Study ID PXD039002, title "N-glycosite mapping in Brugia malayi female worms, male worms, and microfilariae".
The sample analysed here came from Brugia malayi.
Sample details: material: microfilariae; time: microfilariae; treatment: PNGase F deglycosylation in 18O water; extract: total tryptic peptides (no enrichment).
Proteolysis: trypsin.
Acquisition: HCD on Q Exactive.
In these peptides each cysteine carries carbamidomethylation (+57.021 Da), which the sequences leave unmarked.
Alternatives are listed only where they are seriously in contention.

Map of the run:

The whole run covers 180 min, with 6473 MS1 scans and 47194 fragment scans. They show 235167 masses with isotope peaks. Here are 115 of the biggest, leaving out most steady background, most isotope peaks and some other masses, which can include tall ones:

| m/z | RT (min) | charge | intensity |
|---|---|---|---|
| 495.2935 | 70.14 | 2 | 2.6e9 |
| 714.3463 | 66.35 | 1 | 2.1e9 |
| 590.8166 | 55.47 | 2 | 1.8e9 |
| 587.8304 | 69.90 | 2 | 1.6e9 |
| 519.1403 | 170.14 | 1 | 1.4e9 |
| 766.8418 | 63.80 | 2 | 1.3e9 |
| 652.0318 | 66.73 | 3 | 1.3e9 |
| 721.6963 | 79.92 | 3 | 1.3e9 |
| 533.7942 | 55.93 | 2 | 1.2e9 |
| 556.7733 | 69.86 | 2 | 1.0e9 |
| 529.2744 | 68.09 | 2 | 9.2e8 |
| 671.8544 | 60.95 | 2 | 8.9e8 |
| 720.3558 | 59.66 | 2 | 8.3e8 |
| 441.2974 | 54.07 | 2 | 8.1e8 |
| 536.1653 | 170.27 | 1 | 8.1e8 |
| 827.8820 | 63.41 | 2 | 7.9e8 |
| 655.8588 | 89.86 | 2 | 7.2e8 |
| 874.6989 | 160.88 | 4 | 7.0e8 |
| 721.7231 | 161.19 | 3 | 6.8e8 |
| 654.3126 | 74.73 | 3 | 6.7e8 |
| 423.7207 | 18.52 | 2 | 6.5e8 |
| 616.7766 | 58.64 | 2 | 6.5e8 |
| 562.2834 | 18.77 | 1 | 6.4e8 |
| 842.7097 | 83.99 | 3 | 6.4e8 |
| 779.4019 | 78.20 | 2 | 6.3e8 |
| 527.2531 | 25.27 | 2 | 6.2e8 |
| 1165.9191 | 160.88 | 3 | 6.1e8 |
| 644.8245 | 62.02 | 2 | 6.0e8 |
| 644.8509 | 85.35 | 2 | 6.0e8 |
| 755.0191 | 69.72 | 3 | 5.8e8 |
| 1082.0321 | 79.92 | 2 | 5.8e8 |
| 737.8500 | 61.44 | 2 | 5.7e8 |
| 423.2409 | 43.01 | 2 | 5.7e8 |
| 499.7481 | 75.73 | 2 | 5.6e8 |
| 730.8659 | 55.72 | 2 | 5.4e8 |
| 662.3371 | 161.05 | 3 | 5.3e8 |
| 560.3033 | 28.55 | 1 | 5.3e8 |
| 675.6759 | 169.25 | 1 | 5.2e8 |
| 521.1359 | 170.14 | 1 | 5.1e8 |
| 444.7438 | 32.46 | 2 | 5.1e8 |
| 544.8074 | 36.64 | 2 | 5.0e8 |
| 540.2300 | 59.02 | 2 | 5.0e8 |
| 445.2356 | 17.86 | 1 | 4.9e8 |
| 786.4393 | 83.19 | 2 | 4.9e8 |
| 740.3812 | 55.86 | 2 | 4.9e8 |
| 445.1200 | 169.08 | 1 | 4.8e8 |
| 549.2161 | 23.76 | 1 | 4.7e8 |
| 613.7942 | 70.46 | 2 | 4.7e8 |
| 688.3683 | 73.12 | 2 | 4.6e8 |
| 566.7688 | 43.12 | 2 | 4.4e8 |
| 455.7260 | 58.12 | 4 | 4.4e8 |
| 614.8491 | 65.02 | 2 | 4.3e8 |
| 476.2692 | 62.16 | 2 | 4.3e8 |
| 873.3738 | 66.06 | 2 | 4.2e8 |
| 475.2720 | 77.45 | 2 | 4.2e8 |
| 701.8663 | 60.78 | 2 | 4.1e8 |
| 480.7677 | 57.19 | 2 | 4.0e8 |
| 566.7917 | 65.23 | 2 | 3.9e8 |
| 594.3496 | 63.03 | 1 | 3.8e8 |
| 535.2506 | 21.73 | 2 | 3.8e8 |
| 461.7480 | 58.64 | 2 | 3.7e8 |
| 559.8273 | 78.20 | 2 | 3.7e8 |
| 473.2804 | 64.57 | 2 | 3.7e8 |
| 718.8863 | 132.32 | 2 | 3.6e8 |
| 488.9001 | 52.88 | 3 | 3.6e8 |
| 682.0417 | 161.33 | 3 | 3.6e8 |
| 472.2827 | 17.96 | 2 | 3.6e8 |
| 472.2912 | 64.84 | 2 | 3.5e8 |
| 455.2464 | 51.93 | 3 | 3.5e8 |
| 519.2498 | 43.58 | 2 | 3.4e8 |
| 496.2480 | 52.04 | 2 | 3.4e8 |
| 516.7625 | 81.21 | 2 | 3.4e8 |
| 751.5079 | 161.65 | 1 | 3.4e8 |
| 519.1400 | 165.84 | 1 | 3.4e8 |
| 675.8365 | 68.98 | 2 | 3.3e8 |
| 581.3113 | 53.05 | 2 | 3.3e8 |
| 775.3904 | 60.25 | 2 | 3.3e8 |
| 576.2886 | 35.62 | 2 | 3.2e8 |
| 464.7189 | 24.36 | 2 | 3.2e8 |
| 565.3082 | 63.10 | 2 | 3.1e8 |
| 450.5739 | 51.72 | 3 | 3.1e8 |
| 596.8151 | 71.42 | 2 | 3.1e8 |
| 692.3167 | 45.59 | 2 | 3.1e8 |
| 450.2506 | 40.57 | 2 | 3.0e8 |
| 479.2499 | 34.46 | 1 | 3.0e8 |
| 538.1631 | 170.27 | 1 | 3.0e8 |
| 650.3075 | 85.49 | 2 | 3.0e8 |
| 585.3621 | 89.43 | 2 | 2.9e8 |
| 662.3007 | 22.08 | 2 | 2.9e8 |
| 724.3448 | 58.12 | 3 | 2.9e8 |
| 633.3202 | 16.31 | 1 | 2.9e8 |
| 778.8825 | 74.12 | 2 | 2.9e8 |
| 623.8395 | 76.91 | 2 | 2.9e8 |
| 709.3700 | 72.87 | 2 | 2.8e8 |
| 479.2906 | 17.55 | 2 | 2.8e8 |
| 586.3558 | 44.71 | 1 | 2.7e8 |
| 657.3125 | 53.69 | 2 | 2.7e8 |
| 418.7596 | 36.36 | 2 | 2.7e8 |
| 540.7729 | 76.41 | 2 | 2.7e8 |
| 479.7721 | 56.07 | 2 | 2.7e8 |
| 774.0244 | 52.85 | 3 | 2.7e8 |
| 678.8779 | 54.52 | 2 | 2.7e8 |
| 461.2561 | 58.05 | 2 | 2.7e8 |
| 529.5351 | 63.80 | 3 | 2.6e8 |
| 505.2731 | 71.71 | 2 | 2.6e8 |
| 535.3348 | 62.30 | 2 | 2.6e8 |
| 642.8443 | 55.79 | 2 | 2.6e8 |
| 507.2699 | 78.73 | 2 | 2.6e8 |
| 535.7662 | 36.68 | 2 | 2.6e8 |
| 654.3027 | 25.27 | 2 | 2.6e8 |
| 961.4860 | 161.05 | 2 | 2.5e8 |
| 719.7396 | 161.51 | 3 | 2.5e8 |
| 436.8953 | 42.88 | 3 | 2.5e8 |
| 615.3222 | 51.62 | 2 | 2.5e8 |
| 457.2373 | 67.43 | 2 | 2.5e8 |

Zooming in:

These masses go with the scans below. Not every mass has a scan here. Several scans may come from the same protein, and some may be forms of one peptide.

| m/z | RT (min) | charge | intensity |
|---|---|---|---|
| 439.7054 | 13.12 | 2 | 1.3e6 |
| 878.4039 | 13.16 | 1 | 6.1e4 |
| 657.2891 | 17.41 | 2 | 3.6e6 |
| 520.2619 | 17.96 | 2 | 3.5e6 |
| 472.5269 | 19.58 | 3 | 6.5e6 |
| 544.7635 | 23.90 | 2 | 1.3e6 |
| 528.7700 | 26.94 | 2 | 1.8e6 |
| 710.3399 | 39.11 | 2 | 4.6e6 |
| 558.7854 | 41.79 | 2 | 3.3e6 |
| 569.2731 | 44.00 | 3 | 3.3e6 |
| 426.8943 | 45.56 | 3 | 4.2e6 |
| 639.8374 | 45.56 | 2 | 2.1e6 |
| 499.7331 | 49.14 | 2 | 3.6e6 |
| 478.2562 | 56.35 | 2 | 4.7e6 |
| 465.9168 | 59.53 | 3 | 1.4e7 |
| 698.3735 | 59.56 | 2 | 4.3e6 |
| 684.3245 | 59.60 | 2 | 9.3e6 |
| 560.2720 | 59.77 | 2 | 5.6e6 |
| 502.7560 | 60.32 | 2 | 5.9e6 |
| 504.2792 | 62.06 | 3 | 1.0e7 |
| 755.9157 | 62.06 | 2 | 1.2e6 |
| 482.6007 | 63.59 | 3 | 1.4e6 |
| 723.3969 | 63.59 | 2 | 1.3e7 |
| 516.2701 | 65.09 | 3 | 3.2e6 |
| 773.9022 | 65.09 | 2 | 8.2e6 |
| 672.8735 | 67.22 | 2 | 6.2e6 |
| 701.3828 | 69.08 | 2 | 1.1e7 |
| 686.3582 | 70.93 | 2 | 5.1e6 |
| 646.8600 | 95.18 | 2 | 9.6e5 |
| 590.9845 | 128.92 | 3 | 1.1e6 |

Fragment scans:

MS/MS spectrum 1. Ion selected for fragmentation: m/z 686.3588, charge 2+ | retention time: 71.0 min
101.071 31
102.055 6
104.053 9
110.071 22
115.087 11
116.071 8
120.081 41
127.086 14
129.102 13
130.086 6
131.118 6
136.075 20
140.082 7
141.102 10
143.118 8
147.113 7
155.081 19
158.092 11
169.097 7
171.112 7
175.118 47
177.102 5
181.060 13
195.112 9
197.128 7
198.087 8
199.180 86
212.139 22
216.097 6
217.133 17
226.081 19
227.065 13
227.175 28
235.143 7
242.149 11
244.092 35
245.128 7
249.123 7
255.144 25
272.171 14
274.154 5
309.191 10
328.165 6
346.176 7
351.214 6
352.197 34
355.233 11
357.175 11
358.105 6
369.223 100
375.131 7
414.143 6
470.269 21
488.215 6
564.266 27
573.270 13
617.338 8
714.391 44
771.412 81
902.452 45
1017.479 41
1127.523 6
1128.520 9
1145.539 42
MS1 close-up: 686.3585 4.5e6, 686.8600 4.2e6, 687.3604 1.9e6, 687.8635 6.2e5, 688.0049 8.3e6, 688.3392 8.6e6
Labelled peaks: {"175.118": "y1", "272.171": "y2", "369.223": "y3", "617.338": "y5", "714.391": "y6", "771.412": "y7", "1017.479": "y9", "1145.539": "y10", "573.270": "y10(2+)", "227.175": "b2", "355.233": "b3", "158.092": "y1-NH3", "255.144": "y2-NH3", "351.214": "y3-H2O", "352.197": "y3-NH3", "1127.523": "y10-H2O", "1128.520": "y10-NH3", "564.266": "y10-H2O(2+)", "199.180": "a2", "127.086": "internal GP-CO", "155.081": "internal GP", "195.112": "internal PP", "216.097": "internal QD-CO", "217.133": "internal PF-CO", "242.149": "internal IQ", "244.092": "internal QD", "245.128": "internal PF", "249.123": "internal FT", "328.165": "internal PFT-H2O", "346.176": "internal PFT", "357.175": "internal IQD", "375.131": "internal QDM", "488.215": "internal IQDM", "101.071": "Q immonium", "104.053": "M immonium", "120.081": "F immonium"}
Suggested sequence: IIQDMGPFTPPR
P(correct): 99%

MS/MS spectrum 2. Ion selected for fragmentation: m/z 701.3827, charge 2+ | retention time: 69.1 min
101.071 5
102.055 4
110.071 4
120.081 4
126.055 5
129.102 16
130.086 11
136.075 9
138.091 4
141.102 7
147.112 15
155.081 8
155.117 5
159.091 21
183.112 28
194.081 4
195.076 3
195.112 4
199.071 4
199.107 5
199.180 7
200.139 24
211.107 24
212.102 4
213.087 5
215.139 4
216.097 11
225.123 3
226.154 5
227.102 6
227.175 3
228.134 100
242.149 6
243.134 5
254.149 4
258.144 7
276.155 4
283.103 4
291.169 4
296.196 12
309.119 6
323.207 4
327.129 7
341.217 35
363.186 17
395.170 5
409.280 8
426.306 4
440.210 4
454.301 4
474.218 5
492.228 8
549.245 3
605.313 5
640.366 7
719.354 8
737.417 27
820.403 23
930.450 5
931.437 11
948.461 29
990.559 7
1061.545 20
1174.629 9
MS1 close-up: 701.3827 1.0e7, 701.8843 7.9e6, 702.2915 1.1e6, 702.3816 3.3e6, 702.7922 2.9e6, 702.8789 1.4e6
Labelled peaks: {"147.112": "y1", "276.155": "y2", "363.186": "y3", "492.228": "y4", "605.313": "y5", "719.354": "y6", "820.403": "y7", "948.461": "y8", "1061.545": "y9", "1174.629": "y10", "228.134": "b2", "341.217": "b3", "454.301": "b4", "129.102": "y1-H2O", "130.086": "y1-NH3", "258.144": "y2-H2O", "474.218": "y4-H2O", "930.450": "y8-H2O", "931.437": "y8-NH3", "211.107": "b2-NH3", "323.207": "b3-H2O", "200.139": "a2", "426.306": "a4", "199.180": "internal LL-CO", "215.139": "internal LE-CO", "216.097": "internal TN", "225.123": "internal LE-H2O", "227.175": "internal LL", "242.149": "internal LQ", "243.134": "internal LE", "101.071": "Q immonium", "102.055": "E immonium"}
Suggested sequence: LNLLQTNLESEK
P(correct): 99%

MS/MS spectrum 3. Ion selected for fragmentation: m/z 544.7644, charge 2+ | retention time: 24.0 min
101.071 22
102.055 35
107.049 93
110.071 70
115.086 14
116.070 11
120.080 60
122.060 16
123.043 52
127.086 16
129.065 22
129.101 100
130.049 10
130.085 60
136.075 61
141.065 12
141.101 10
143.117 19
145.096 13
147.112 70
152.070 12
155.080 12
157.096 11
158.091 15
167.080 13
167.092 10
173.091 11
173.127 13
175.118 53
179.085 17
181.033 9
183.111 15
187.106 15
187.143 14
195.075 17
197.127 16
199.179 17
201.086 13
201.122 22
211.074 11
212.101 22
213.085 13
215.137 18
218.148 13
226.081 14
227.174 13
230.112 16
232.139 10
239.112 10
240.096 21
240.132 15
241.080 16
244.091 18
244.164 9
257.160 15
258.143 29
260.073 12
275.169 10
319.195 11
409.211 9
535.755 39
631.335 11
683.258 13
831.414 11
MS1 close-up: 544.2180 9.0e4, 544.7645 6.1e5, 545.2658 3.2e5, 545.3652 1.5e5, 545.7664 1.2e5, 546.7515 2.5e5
Labelled peaks: {"147.112": "y1", "275.169": "y2", "631.335": "y5", "831.414": "y7", "129.101": "y1-H2O", "130.085": "y1-NH3", "257.160": "y2-H2O", "258.143": "y2-NH3", "240.096": "b2-H2O", "241.080": "b2-NH3", "683.258": "b6-H2O", "101.071": "a1", "230.112": "a2", "535.755": "parent-H2O(2+)", "102.055": "E immonium"}
Suggested sequence: QEAENEIQK
P(correct): 98%

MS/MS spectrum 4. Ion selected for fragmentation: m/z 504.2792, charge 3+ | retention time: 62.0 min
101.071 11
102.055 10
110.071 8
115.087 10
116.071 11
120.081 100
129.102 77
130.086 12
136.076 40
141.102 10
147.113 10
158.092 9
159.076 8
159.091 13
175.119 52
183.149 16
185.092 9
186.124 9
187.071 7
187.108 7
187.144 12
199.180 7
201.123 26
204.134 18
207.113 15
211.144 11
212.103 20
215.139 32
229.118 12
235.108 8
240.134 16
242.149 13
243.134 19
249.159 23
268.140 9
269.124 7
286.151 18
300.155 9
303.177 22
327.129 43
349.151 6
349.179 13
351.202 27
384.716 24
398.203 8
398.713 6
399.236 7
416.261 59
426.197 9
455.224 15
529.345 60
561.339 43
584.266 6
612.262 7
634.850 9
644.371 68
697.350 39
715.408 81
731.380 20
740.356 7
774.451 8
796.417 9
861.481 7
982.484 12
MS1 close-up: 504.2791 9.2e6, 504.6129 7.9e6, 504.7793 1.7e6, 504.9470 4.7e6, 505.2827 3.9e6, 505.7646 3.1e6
Labelled peaks: {"175.119": "y1", "303.177": "y2", "416.261": "y3", "529.345": "y4", "644.371": "y5", "715.408": "y6", "634.850": "y11(2+)", "243.134": "b2", "697.350": "b6", "349.179": "b6(2+)", "796.417": "b7", "398.713": "b7(2+)", "982.484": "b9", "158.092": "y1-NH3", "286.151": "y2-NH3", "399.236": "y3-NH3", "215.139": "a2", "300.155": "internal ADI", "327.129": "internal PND", "426.197": "internal PNDV", "455.224": "internal KPND", "612.262": "internal PNDVAD", "101.071": "Q immonium", "102.055": "E immonium"}
Suggested sequence: LEKPNDVADILQR
P(correct): 99%

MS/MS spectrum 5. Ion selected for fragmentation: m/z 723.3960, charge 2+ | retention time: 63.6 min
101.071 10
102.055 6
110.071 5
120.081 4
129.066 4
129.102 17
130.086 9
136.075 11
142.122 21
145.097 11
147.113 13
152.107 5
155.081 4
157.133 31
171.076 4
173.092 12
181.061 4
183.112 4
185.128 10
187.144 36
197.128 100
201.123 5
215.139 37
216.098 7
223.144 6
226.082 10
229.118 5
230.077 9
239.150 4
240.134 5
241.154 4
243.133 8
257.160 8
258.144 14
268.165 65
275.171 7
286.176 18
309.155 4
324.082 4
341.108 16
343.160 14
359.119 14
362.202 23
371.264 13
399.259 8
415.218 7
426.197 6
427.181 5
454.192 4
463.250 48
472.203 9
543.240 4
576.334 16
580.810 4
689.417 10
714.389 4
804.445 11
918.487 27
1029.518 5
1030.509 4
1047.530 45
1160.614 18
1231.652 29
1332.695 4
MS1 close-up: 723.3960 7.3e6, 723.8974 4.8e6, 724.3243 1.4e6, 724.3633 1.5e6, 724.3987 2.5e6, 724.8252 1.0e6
Labelled peaks: {"147.113": "y1", "275.171": "y2", "362.202": "y3", "463.250": "y4", "576.334": "y5", "689.417": "y6", "804.445": "y7", "918.487": "y8", "1047.530": "y9", "1160.614": "y10", "580.810": "y10(2+)", "1231.652": "y11", "1332.695": "y12", "215.139": "b2", "286.176": "b3", "399.259": "b4", "129.102": "y1-H2O", "130.086": "y1-NH3", "257.160": "y2-H2O", "258.144": "y2-NH3", "1029.518": "y9-H2O", "1030.509": "y9-NH3", "197.128": "b2-H2O", "268.165": "b3-H2O", "187.144": "a2", "371.264": "a4", "714.389": "parent-H2O(2+)", "145.097": "internal TA-CO", "155.081": "internal TA-H2O", "157.133": "internal AI-CO", "173.092": "internal TA", "185.128": "internal AI", "201.123": "internal DL-CO", "216.098": "internal SQ", "229.118": "internal DL", "230.077": "internal ND", "243.133": "internal IE", "341.108": "internal END-H2O", "343.160": "internal NDL", "359.119": "internal END", "415.218": "internal TAIE", "472.203": "internal IEND", "101.071": "Q immonium", "102.055": "E immonium"}
Suggested sequence: ITAIENDLITSQK
P(correct): 99%

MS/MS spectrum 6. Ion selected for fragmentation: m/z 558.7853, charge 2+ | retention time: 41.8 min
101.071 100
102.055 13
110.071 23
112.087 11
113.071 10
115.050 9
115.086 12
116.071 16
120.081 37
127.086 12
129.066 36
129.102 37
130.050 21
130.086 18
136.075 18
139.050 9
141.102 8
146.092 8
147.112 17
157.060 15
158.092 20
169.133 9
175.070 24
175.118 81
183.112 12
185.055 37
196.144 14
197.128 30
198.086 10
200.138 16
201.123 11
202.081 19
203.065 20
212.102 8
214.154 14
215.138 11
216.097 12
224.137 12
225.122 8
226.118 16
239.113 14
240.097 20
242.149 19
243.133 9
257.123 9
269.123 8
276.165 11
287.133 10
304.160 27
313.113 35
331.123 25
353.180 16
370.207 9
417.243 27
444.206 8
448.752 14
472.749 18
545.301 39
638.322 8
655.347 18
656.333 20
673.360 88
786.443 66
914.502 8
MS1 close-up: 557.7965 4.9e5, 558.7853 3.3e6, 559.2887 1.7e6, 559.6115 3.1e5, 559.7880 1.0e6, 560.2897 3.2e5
Labelled peaks: {"175.118": "y1", "304.160": "y2", "417.243": "y3", "545.301": "y4", "673.360": "y5", "786.443": "y6", "914.502": "y7", "203.065": "b2", "331.123": "b3", "444.206": "b4", "158.092": "y1-NH3", "287.133": "y2-NH3", "655.347": "y5-H2O", "656.333": "y5-NH3", "448.752": "y7-H2O(2+)", "185.055": "b2-H2O", "313.113": "b3-H2O", "175.070": "a2", "198.086": "internal SQ-H2O", "214.154": "internal QI-CO", "215.138": "internal LE-CO", "216.097": "internal SQ", "225.122": "internal LE-H2O", "242.149": "internal QI", "243.133": "internal LE", "257.123": "internal QQ", "370.207": "internal QIQ", "101.071": "Q immonium", "102.055": "E immonium", "112.087": "R-NH3 immonium"}
Suggested sequence: DSQIQQLER
P(correct): 99%

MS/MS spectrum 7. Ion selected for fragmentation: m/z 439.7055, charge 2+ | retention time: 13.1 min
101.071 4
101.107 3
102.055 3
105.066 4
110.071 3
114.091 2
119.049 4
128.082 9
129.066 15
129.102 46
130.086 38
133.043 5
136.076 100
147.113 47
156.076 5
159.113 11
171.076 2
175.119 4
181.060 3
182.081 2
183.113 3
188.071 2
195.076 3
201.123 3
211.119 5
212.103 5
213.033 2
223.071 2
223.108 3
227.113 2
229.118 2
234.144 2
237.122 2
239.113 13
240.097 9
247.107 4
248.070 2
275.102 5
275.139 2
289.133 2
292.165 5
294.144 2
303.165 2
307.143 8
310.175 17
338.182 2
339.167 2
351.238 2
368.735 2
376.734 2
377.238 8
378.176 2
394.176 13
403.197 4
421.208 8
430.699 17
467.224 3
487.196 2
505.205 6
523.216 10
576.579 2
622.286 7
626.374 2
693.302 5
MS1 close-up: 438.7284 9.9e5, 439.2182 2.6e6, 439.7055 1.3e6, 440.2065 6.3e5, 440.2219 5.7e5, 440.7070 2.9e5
Labelled peaks: {"147.113": "y1", "307.143": "y2", "394.176": "y3", "523.216": "y4", "622.286": "y5", "129.102": "y1-H2O", "130.086": "y1-NH3", "289.133": "y2-H2O", "505.205": "y4-H2O", "239.113": "b2-H2O", "240.097": "b2-NH3", "338.182": "b3-H2O", "339.167": "b3-NH3", "467.224": "b4-H2O", "101.071": "a1", "430.699": "parent-H2O(2+)", "101.107": "K immonium", "102.055": "E immonium", "133.043": "C(cam) immonium"}
Suggested sequence: QQVESCK
P(correct): 99%

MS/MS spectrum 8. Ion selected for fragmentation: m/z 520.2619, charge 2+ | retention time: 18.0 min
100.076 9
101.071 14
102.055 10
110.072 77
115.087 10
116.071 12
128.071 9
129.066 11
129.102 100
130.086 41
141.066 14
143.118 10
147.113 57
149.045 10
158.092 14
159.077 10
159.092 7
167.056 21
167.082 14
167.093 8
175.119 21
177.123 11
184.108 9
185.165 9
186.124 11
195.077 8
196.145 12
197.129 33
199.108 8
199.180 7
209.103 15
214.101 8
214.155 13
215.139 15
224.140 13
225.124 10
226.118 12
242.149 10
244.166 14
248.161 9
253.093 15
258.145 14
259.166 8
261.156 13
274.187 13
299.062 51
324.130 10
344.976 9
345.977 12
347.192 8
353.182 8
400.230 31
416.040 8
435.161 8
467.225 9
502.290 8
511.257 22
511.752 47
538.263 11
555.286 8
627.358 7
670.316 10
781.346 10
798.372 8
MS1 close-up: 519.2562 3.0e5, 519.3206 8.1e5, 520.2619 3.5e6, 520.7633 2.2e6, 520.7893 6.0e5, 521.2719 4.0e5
Labelled peaks: {"147.113": "y1", "347.192": "y3", "555.286": "y5", "670.316": "y6", "798.372": "y7", "242.149": "b2", "129.102": "y1-H2O", "130.086": "y1-NH3", "258.145": "y2-H2O", "781.346": "y7-NH3", "224.140": "b2-H2O", "225.124": "b2-NH3", "353.182": "b3-NH3", "467.225": "b4-H2O", "538.263": "b5-H2O", "101.071": "a1", "214.155": "a2", "511.257": "parent-H2O(2+)", "511.752": "parent-NH3(2+)", "324.130": "internal DAH", "102.055": "E immonium", "110.072": "H immonium"}
Suggested sequence: QLQDAHAEK
P(correct): 99%

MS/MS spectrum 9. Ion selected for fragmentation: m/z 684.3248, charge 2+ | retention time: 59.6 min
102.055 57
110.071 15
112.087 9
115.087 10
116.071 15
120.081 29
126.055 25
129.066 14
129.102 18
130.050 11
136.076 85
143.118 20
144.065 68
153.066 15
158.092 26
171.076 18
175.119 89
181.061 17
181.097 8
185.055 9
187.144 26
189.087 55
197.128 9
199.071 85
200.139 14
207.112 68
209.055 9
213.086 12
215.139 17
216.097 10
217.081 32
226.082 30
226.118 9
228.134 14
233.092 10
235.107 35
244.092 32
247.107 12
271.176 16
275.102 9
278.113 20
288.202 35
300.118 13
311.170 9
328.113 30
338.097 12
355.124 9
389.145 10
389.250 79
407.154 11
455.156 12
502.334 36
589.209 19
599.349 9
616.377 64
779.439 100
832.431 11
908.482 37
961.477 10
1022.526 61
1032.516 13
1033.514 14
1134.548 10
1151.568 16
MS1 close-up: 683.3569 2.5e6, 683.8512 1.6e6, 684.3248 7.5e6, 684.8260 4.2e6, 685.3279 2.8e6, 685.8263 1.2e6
Labelled peaks: {"175.119": "y1", "288.202": "y2", "389.250": "y3", "502.334": "y4", "616.377": "y5", "779.439": "y6", "908.482": "y7", "1022.526": "y8", "1151.568": "y9", "217.081": "b2", "589.209": "b5", "158.092": "y1-NH3", "271.176": "y2-NH3", "599.349": "y5-NH3", "1134.548": "y9-NH3", "199.071": "b2-H2O", "328.113": "b3-H2O", "189.087": "a2", "187.144": "internal IT-CO", "197.128": "internal IT-H2O", "200.139": "internal NI-CO", "215.139": "internal IT", "216.097": "internal EN-CO", "226.082": "internal EN-H2O", "228.134": "internal NI", "244.092": "internal EN", "278.113": "internal YN", "389.145": "internal NEY-H2O", "407.154": "internal NEY", "102.055": "E immonium", "112.087": "R-NH3 immonium", "136.076": "Y immonium"}
Suggested sequence: DTENEYNITLR
P(correct): 99%

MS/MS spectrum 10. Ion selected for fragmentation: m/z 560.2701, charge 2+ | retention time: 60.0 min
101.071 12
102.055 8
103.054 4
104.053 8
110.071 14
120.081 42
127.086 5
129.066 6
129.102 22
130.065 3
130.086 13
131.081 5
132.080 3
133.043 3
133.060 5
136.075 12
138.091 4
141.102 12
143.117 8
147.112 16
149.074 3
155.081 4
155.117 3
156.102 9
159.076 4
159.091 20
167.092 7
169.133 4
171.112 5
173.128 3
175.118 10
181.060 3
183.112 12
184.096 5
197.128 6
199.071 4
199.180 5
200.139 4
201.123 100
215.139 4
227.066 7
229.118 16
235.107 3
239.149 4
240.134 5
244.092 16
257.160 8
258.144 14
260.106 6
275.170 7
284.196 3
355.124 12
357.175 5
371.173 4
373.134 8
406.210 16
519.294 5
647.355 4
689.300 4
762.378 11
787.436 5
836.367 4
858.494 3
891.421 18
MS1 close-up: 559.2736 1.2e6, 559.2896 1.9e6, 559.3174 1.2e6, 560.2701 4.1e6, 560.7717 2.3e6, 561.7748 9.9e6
Labelled peaks: {"147.112": "y1", "275.170": "y2", "406.210": "y3", "519.294": "y4", "647.355": "y5", "762.378": "y6", "891.421": "y7", "229.118": "b2", "129.102": "y1-H2O", "130.086": "y1-NH3", "257.160": "y2-H2O", "258.144": "y2-NH3", "201.123": "a2", "355.124": "internal EDQ-H2O", "357.175": "internal DQI", "373.134": "internal EDQ", "101.071": "Q immonium", "102.055": "E immonium", "104.053": "M immonium"}
Suggested sequence: DLEDQIMQK
P(correct): 99%

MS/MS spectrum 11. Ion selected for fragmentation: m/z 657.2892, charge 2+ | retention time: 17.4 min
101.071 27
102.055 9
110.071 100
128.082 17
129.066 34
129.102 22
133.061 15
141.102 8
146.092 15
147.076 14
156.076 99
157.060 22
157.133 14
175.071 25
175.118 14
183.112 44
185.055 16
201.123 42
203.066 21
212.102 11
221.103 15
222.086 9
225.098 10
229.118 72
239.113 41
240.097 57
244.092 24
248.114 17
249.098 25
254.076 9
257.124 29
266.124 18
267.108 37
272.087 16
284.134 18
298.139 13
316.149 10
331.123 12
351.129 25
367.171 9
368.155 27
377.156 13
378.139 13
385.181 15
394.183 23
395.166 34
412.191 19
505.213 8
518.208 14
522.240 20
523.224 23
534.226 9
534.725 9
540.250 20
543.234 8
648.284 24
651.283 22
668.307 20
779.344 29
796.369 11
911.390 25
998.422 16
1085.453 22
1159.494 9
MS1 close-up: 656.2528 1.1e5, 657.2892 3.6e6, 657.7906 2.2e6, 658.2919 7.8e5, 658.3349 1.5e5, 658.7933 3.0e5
Labelled peaks: {"156.076": "y1", "284.134": "y2", "412.191": "y3", "540.250": "y4", "668.307": "y5", "796.369": "y6", "911.390": "y7", "998.422": "y8", "1085.453": "y9", "543.234": "y9(2+)", "229.118": "b2", "316.149": "b3", "518.208": "b5", "266.124": "y2-H2O", "267.108": "y2-NH3", "394.183": "y3-H2O", "395.166": "y3-NH3", "522.240": "y4-H2O", "523.224": "y4-NH3", "651.283": "y5-NH3", "779.344": "y6-NH3", "534.226": "y9-H2O(2+)", "534.725": "y9-NH3(2+)", "298.139": "b3-H2O", "201.123": "a2", "648.284": "parent-H2O(2+)", "147.076": "internal SS-CO", "157.060": "internal SS-H2O", "175.071": "internal SS", "185.055": "internal DS-H2O", "203.066": "internal DS", "244.092": "internal DQ", "257.124": "internal QQ", "331.123": "internal SDQ", "385.181": "internal QQQ", "101.071": "Q immonium", "110.071": "H immonium"}
Suggested sequence: LDSSDQQQQQH
P(correct): 99%

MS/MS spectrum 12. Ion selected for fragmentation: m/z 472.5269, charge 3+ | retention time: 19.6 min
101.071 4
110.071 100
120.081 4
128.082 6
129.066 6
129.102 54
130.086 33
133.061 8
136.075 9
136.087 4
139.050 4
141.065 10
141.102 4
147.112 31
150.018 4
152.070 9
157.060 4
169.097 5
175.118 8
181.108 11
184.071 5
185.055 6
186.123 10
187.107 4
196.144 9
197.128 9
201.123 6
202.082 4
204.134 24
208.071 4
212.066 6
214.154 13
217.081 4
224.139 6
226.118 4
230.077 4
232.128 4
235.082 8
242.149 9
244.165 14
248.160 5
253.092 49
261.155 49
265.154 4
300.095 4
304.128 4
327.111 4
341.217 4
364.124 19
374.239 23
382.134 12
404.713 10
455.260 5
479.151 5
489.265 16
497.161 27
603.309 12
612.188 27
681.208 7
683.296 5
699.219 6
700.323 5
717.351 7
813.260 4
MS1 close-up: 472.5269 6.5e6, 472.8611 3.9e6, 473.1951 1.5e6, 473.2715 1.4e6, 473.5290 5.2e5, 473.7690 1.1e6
Labelled peaks: none made
Suggested sequence: no reliable match

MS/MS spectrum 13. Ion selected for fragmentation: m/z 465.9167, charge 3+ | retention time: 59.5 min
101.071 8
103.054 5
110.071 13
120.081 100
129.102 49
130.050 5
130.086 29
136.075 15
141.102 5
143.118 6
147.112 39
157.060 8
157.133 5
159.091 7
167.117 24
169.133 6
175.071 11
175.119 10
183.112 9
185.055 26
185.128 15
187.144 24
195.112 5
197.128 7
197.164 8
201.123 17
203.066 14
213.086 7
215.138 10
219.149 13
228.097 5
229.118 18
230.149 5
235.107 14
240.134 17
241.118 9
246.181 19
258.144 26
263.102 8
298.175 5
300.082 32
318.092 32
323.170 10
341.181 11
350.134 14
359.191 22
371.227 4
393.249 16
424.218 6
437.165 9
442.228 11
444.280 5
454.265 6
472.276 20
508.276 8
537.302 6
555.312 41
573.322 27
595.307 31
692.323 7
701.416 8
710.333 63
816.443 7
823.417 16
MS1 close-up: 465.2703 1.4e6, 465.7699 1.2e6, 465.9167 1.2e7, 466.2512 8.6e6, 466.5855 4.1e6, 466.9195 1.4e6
Labelled peaks: {"147.112": "y1", "246.181": "y2", "393.249": "y3", "197.128": "y3(2+)", "508.276": "y4", "595.307": "y5", "710.333": "y6", "823.417": "y7", "258.144": "b2", "359.191": "b3", "472.276": "b4", "573.322": "b5", "129.102": "y1-H2O", "130.086": "y1-NH3", "692.323": "y6-H2O", "240.134": "b2-H2O", "241.118": "b2-NH3", "341.181": "b3-H2O", "454.265": "b4-H2O", "555.312": "b5-H2O", "230.149": "a2", "444.280": "a4", "175.071": "internal DS-CO", "185.055": "internal DS-H2O", "187.144": "internal TL-CO", "201.123": "internal LD-CO", "203.066": "internal DS", "215.138": "internal TL", "229.118": "internal LD", "235.107": "internal DF-CO", "263.102": "internal DF", "300.082": "internal DSD-H2O", "318.092": "internal DSD", "350.134": "internal SDF", "120.081": "F immonium"}
Suggested sequence: KETLTLDSDFVK
P(correct): 99%

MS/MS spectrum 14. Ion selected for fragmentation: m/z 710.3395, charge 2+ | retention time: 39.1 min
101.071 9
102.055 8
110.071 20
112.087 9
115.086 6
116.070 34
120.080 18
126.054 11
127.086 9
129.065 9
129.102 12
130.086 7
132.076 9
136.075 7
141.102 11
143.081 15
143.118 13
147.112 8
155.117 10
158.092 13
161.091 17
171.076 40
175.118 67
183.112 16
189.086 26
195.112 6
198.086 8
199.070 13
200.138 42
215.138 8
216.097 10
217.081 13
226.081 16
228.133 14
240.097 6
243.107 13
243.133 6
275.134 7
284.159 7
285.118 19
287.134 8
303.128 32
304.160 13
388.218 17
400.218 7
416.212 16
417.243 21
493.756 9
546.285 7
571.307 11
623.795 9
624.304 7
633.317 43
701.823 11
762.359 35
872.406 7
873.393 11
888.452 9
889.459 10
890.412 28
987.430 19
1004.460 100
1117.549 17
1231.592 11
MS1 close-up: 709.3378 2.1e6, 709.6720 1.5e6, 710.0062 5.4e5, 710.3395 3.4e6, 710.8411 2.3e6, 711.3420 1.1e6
Labelled peaks: {"175.118": "y1", "304.160": "y2", "417.243": "y3", "546.285": "y4", "633.317": "y5", "762.359": "y6", "890.412": "y7", "1004.460": "y8", "1117.549": "y9", "1231.592": "y10", "189.086": "b2", "303.128": "b3", "416.212": "b4", "158.092": "y1-NH3", "287.134": "y2-NH3", "400.218": "y3-NH3", "872.406": "y7-H2O", "873.393": "y7-NH3", "987.430": "y8-NH3", "171.076": "b2-H2O", "285.118": "b3-H2O", "161.091": "a2", "275.134": "a3", "388.218": "a4", "701.823": "parent-NH3(2+)", "198.086": "internal TN-H2O", "199.070": "internal ES-H2O", "200.138": "internal NI-CO", "215.138": "internal EL-CO", "216.097": "internal TN", "217.081": "internal ES", "228.133": "internal NI", "243.107": "internal NQ", "243.133": "internal EL", "101.071": "Q immonium", "102.055": "E immonium", "112.087": "R-NH3 immonium"}
Suggested sequence: STNINQESELER
P(correct): 99%

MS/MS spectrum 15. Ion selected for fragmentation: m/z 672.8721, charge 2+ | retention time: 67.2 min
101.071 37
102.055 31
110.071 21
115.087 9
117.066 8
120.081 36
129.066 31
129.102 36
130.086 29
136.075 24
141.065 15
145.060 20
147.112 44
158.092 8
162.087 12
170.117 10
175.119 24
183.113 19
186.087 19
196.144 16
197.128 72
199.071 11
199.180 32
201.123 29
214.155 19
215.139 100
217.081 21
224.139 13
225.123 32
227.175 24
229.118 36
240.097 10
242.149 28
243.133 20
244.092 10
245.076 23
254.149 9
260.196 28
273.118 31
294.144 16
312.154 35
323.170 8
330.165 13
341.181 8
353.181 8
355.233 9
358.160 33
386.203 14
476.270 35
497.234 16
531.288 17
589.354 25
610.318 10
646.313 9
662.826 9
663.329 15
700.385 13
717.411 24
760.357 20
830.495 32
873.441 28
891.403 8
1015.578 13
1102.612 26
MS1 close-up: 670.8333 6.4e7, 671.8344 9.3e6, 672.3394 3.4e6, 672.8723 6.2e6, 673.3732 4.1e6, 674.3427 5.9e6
Labelled peaks: {"147.112": "y1", "260.196": "y2", "476.270": "y4", "589.354": "y5", "717.411": "y6", "830.495": "y7", "1015.578": "y9", "1102.612": "y10", "243.133": "b2", "330.165": "b3", "129.102": "y1-H2O", "130.086": "y1-NH3", "700.385": "y6-NH3", "225.123": "b2-H2O", "312.154": "b3-H2O", "497.234": "b5-H2O", "610.318": "b6-H2O", "102.055": "a1", "215.139": "a2", "273.118": "internal SGQ", "355.233": "internal LQL", "386.203": "internal LSGQ", "101.071": "Q immonium"}
Suggested sequence: ELSGQLQLSEIK
P(correct): 99%

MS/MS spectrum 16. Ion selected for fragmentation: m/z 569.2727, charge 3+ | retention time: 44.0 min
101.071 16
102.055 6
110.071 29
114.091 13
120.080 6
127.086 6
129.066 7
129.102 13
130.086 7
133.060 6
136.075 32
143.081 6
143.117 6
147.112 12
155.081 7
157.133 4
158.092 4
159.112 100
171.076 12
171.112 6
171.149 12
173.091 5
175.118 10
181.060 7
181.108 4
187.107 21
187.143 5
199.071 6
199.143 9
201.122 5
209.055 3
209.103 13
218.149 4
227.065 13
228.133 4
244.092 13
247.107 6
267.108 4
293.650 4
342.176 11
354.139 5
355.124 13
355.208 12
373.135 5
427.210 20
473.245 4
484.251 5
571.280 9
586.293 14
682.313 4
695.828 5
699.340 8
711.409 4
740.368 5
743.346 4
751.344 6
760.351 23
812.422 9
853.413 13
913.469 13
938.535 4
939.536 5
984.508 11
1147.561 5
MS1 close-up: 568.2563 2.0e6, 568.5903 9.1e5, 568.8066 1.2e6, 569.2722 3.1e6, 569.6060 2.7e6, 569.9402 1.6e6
Labelled peaks: {"147.112": "y1", "218.149": "y2", "355.208": "y3", "484.251": "y4", "571.280": "y5", "699.340": "y6", "812.422": "y7", "913.469": "y8", "984.508": "y9", "1147.561": "y10", "695.828": "y12(2+)", "760.351": "y13(2+)", "187.107": "b2", "129.102": "y1-H2O", "130.086": "y1-NH3", "201.122": "y2-NH3", "682.313": "y6-NH3", "751.344": "y13-H2O(2+)", "159.112": "a2", "155.081": "internal AT-H2O", "173.091": "internal AT", "181.108": "internal HA-CO", "209.103": "internal HA", "244.092": "internal DQ", "267.108": "internal EH", "354.139": "internal SEH", "355.124": "internal EDQ-H2O", "373.135": "internal EDQ", "101.071": "Q immonium", "102.055": "E immonium", "110.071": "H immonium", "136.075": "Y immonium"}
Suggested sequence: SVEDQYATLQSEHAK
P(correct): 99%

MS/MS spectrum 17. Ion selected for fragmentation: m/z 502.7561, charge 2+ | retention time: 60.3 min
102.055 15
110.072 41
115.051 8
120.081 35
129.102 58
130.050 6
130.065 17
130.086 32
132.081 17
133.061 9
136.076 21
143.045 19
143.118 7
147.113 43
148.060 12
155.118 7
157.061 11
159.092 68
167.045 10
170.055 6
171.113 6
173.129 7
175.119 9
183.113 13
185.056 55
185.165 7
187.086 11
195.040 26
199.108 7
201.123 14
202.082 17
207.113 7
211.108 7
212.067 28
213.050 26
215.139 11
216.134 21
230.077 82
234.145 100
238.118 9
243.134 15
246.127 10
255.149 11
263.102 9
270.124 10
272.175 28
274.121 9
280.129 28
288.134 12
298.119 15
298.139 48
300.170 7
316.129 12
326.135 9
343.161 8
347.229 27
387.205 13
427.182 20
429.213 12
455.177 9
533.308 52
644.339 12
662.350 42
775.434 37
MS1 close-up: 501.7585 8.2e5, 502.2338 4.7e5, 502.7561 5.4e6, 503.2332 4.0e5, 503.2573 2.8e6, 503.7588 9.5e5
Labelled peaks: {"147.113": "y1", "234.145": "y2", "347.229": "y3", "533.308": "y4", "662.350": "y5", "775.434": "y6", "230.077": "b2", "343.161": "b3", "129.102": "y1-H2O", "130.086": "y1-NH3", "216.134": "y2-H2O", "644.339": "y5-H2O", "212.067": "b2-H2O", "213.050": "b2-NH3", "326.135": "b3-NH3", "455.177": "b4-NH3", "202.082": "a2", "173.129": "internal IS-CO", "183.113": "internal IS-H2O", "201.123": "internal IS", "215.139": "internal LE-CO", "243.134": "internal LE", "272.175": "internal WI-CO", "288.134": "internal EW-CO", "298.119": "internal EW-H2O", "300.170": "internal WI", "316.129": "internal EW", "387.205": "internal WIS", "429.213": "internal LEW", "102.055": "E immonium", "159.092": "W immonium"}
Suggested sequence: DNLEWISK
P(correct): 99%

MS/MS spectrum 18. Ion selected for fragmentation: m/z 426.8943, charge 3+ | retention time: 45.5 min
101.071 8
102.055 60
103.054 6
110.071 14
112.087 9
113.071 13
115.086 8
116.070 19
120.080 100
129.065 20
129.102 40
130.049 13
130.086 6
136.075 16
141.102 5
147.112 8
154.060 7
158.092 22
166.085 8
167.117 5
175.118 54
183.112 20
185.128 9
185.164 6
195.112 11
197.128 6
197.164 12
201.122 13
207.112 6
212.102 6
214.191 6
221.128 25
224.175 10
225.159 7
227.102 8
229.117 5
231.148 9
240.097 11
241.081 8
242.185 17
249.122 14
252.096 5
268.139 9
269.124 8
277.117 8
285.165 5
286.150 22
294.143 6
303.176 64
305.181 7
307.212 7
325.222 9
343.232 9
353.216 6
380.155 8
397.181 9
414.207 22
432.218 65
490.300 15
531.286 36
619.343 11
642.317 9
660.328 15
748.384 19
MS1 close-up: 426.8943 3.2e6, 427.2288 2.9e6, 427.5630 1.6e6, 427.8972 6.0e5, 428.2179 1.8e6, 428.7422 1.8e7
Labelled peaks: {"175.118": "y1", "303.176": "y2", "432.218": "y3", "531.286": "y4", "660.328": "y5", "242.185": "b2", "343.232": "b3", "490.300": "b4", "619.343": "b5", "748.384": "b6", "158.092": "y1-NH3", "285.165": "y2-H2O", "286.150": "y2-NH3", "414.207": "y3-H2O", "642.317": "y5-H2O", "224.175": "b2-H2O", "225.159": "b2-NH3", "325.222": "b3-H2O", "214.191": "a2", "201.122": "internal EV-CO", "221.128": "internal TF-CO", "229.117": "internal EV", "249.122": "internal TF", "277.117": "internal FE", "101.071": "Q immonium", "102.055": "E immonium", "112.087": "R-NH3 immonium", "120.080": "F immonium"}
Suggested sequence: KLTFEEVEQR
P(correct): 99%

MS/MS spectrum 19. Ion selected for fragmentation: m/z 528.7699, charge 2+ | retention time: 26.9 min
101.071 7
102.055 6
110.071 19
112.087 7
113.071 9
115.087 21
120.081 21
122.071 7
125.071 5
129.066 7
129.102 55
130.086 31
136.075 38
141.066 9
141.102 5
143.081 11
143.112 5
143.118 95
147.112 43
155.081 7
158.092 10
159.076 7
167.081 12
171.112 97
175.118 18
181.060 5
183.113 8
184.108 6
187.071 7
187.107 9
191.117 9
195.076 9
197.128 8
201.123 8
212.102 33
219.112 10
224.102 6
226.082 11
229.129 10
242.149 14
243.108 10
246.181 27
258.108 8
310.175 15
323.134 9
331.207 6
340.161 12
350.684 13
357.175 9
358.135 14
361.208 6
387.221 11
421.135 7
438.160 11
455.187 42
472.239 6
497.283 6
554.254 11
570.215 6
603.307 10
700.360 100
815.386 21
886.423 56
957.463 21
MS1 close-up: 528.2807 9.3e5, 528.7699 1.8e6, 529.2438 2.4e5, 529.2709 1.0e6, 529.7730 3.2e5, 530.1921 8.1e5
Labelled peaks: {"147.112": "y1", "246.181": "y2", "361.208": "y3", "603.307": "y5", "700.360": "y6", "350.684": "y6(2+)", "815.386": "y7", "886.423": "y8", "957.463": "y9", "171.112": "b2", "242.149": "b3", "357.175": "b4", "129.102": "y1-H2O", "130.086": "y1-NH3", "472.239": "y4-NH3", "143.118": "a2", "115.087": "internal AA-CO", "143.081": "internal AA", "159.076": "internal AD-CO", "184.108": "internal PN-CO", "187.071": "internal AD", "212.102": "internal PN", "243.108": "internal NQ", "258.108": "internal AAD", "340.161": "internal PNQ", "358.135": "internal NQD", "455.187": "internal DPNQ", "554.254": "internal PNQDV", "101.071": "Q immonium"}
Suggested sequence: VAADPNQDVK
P(correct): 99%

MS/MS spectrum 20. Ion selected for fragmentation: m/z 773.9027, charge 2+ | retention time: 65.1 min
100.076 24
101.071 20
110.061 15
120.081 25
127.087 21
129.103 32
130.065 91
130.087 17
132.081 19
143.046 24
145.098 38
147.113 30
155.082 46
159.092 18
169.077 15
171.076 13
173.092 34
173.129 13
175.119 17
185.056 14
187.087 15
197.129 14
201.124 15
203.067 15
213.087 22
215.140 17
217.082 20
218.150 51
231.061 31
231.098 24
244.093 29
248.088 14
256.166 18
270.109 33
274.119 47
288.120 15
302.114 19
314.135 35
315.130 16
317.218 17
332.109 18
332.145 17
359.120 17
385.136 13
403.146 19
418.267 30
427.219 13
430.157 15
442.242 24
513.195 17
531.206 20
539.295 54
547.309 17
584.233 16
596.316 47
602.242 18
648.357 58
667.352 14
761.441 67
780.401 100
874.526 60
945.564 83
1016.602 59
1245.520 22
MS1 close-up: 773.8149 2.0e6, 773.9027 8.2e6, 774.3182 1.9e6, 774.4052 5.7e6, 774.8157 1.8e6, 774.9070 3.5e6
Labelled peaks: {"147.113": "y1", "218.150": "y2", "317.218": "y3", "418.267": "y4", "547.309": "y5", "648.357": "y6", "761.441": "y7", "874.526": "y8", "945.564": "y9", "1016.602": "y10", "173.092": "b2", "288.120": "b3", "403.146": "b4", "531.206": "b5", "602.242": "b6", "129.103": "y1-H2O", "130.087": "y1-NH3", "201.124": "y2-NH3", "155.082": "b2-H2O", "270.109": "b3-H2O", "385.136": "b4-H2O", "513.195": "b5-H2O", "584.233": "b6-H2O", "145.098": "a2", "197.129": "internal LT-H2O", "203.067": "internal DD-CO", "213.087": "internal TE-H2O", "215.140": "internal LT", "217.082": "internal TD", "231.061": "internal DD", "231.098": "internal TE", "244.093": "internal DQ", "256.166": "internal AAL", "314.135": "internal TET-H2O", "315.130": "internal DQA", "332.109": "internal TDD", "332.145": "internal TET", "359.120": "internal DDQ", "430.157": "internal DDQA", "101.071": "Q immonium"}
Suggested sequence: ATDDQAALLTETVAK
P(correct): 99%

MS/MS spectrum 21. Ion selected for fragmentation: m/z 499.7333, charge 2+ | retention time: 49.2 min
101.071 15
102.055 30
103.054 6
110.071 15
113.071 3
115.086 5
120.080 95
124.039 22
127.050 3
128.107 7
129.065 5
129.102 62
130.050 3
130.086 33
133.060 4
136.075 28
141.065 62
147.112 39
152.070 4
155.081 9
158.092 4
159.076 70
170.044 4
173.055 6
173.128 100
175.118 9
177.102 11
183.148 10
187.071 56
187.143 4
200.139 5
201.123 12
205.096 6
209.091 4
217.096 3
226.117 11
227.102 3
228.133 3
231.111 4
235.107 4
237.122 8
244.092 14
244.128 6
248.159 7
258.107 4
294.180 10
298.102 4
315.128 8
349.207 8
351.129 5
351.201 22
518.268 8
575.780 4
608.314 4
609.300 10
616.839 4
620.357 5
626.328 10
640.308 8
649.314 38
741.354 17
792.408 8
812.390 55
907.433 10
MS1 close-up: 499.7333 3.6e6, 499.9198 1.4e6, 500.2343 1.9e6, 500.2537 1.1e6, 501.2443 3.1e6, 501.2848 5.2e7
Labelled peaks: {"147.112": "y1", "294.180": "y2", "351.201": "y3", "626.328": "y5", "741.354": "y6", "812.390": "y7", "187.071": "b2", "258.107": "b3", "129.102": "y1-H2O", "130.086": "y1-NH3", "609.300": "y5-NH3", "159.076": "a2", "315.128": "internal ADQ", "101.071": "Q immonium", "102.055": "E immonium", "120.080": "F immonium"}
Suggested sequence: GEADQFGFK
P(correct): 95%

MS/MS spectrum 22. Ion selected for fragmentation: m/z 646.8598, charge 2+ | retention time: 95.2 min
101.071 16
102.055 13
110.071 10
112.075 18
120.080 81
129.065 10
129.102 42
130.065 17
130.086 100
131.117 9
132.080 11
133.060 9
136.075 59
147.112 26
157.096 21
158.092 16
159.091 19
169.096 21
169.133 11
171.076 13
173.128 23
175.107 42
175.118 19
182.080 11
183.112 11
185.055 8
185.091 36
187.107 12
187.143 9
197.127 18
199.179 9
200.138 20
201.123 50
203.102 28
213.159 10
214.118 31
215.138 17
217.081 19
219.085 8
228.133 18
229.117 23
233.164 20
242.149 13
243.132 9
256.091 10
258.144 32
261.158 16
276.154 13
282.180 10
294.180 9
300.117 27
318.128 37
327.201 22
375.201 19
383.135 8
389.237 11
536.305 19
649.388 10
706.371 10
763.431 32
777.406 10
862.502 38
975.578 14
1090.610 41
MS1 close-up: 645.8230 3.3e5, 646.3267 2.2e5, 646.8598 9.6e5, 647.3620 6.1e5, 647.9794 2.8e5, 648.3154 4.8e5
Labelled peaks: {"147.112": "y1", "276.154": "y2", "389.237": "y3", "536.305": "y4", "649.388": "y5", "763.431": "y6", "862.502": "y7", "975.578": "y8", "1090.610": "y9", "203.102": "b2", "318.128": "b3", "129.102": "y1-H2O", "130.086": "y1-NH3", "258.144": "y2-H2O", "185.091": "b2-H2O", "300.117": "b3-H2O", "175.107": "a2", "200.138": "internal NL-CO", "201.123": "internal DL-CO", "213.159": "internal LV", "214.118": "internal VN", "215.138": "internal IE-CO", "217.081": "internal TD", "228.133": "internal NL", "229.117": "internal DL", "233.164": "internal LF-CO", "243.132": "internal IE", "261.158": "internal LF", "327.201": "internal LVN", "375.201": "internal NLF", "102.055": "E immonium", "120.080": "F immonium"}
Suggested sequence: TTDLVNLFIEK
P(correct): 99%

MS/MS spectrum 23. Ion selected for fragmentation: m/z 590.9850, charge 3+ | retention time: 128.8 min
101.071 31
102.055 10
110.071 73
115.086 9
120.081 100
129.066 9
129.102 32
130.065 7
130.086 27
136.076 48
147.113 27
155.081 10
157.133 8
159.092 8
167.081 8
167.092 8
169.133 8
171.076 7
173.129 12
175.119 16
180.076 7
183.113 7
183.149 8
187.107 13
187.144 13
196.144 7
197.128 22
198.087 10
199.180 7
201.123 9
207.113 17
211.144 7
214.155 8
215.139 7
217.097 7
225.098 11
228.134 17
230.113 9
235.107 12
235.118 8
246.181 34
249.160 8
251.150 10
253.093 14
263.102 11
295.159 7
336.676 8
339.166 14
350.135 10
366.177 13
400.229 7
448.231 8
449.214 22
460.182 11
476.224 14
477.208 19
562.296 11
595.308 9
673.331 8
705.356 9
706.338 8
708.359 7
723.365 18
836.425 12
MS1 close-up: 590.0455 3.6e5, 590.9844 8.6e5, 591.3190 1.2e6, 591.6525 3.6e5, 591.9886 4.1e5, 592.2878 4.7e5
Labelled peaks: {"147.113": "y1", "246.181": "y2", "595.308": "y5", "723.365": "y6", "708.359": "b6", "836.425": "b7", "129.102": "y1-H2O", "130.086": "y1-NH3", "705.356": "y6-H2O", "706.338": "y6-NH3", "339.166": "b3-H2O", "476.224": "b4-H2O", "477.208": "b4-NH3", "295.159": "b5-H2O(2+)", "101.071": "a1", "214.155": "a2", "187.144": "internal LT-CO", "197.128": "internal LT-H2O", "207.113": "internal SF-CO", "215.139": "internal LT", "217.097": "internal SF-H2O", "225.098": "internal DH-CO", "228.134": "internal VQ", "230.113": "internal TQ", "235.107": "internal SF", "251.150": "internal HL", "253.093": "internal DH", "263.102": "internal FD", "350.135": "internal SFD", "366.177": "internal LDH", "110.071": "H immonium", "120.081": "F immonium"}
Suggested sequence: QLDHLTQLVQSFDVK
P(correct): 90%

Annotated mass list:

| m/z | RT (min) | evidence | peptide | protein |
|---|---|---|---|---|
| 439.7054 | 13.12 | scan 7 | QQVESCK | Bma-lfi-1.2 |
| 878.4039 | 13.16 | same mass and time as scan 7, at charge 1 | QQVESCK | Bma-lfi-1.2 |
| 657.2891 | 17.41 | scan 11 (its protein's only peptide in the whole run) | LDSSDQQQQQH | bma-unc-44 (rests on one peptide) |
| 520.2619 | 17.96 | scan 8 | QLQDAHAEK | Bma-lfi-1.2 |
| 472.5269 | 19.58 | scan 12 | not assigned | - |
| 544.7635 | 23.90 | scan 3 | QEAENEIQK | Bma-lfi-1.2 |
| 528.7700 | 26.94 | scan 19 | VAADPNQDVK | Bma-rpn-2 |
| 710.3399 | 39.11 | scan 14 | STNINQESELER | Bma-lfi-1.2 |
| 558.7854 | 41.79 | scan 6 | DSQIQQLER | Bma-lfi-1.2 |
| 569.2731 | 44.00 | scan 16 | SVEDQYATLQSEHAK | Bma-lfi-1.2 |
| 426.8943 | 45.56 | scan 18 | KLTFEEVEQR | ayc1 |
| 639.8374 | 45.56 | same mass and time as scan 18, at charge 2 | KLTFEEVEQR | ayc1 |
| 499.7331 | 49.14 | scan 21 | GEADQFGFK | Bma-rpn-2 |
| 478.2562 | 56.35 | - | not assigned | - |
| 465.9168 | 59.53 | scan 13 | KETLTLDSDFVK | ayc1 |
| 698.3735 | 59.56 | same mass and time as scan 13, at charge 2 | KETLTLDSDFVK | ayc1 |
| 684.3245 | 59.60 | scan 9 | DTENEYNITLR | Bma-lfi-1.2 |
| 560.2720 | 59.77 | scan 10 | DLEDQIMQK | Bma-lfi-1.2 |
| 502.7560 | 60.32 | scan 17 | DNLEWISK | Bma-rpn-2 |
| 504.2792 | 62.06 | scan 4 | LEKPNDVADILQR | Bma-rpn-2 |
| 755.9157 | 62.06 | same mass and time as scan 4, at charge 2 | LEKPNDVADILQR | Bma-rpn-2 |
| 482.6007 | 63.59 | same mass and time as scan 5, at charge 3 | ITAIENDLITSQK | Bma-lfi-1.2 |
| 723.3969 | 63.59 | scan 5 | ITAIENDLITSQK | Bma-lfi-1.2 |
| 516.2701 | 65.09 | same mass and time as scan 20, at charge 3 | ATDDQAALLTETVAK | Bma-rpn-2 |
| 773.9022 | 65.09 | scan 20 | ATDDQAALLTETVAK | Bma-rpn-2 |
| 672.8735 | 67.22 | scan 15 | ELSGQLQLSEIK | Bma-lfi-1.2 |
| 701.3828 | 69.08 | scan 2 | LNLLQTNLESEK | Bma-lfi-1.2 |
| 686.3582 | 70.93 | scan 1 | IIQDMGPFTPPR | ayc1 |
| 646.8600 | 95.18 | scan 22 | TTDLVNLFIEK | Probable glycerol kinase (A0A0H5S9N1) |
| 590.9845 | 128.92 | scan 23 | QLDHLTQLVQSFDVK | Bma-lfi-1.2 |

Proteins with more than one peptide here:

- Scans 1, 13 and 18: 3 peptides of Acyl carrier protein (ayc1, A1BQ67). These scans cover residues 53-74 and 90-101 of its 151 residues.
- Scans 2, 3, 5, 6, 7, 8, 9, 10, 14, 15, 16 and 23: 12 peptides of Major antigen (Bma-lfi-1.2, A0A4E9EQ38). These scans cover residues 571-579, 725-735, 877-889, 1053-1061, 1173-1181, 1265-1279, 1296-1307, 1346-1360, 1702-1713, 1722-1733, 1827-1835 and 1861-1867 of its 2163 residues.
- Scans 4, 17, 19, 20 and 21: 5 peptides of 26S proteasome non-ATPase regulatory subunit 1 (Bma-rpn-2, A0A4E9EYH7). These scans cover residues 189-203, 243-255, 475-482, 517-525 and 695-704 of its 1085 residues.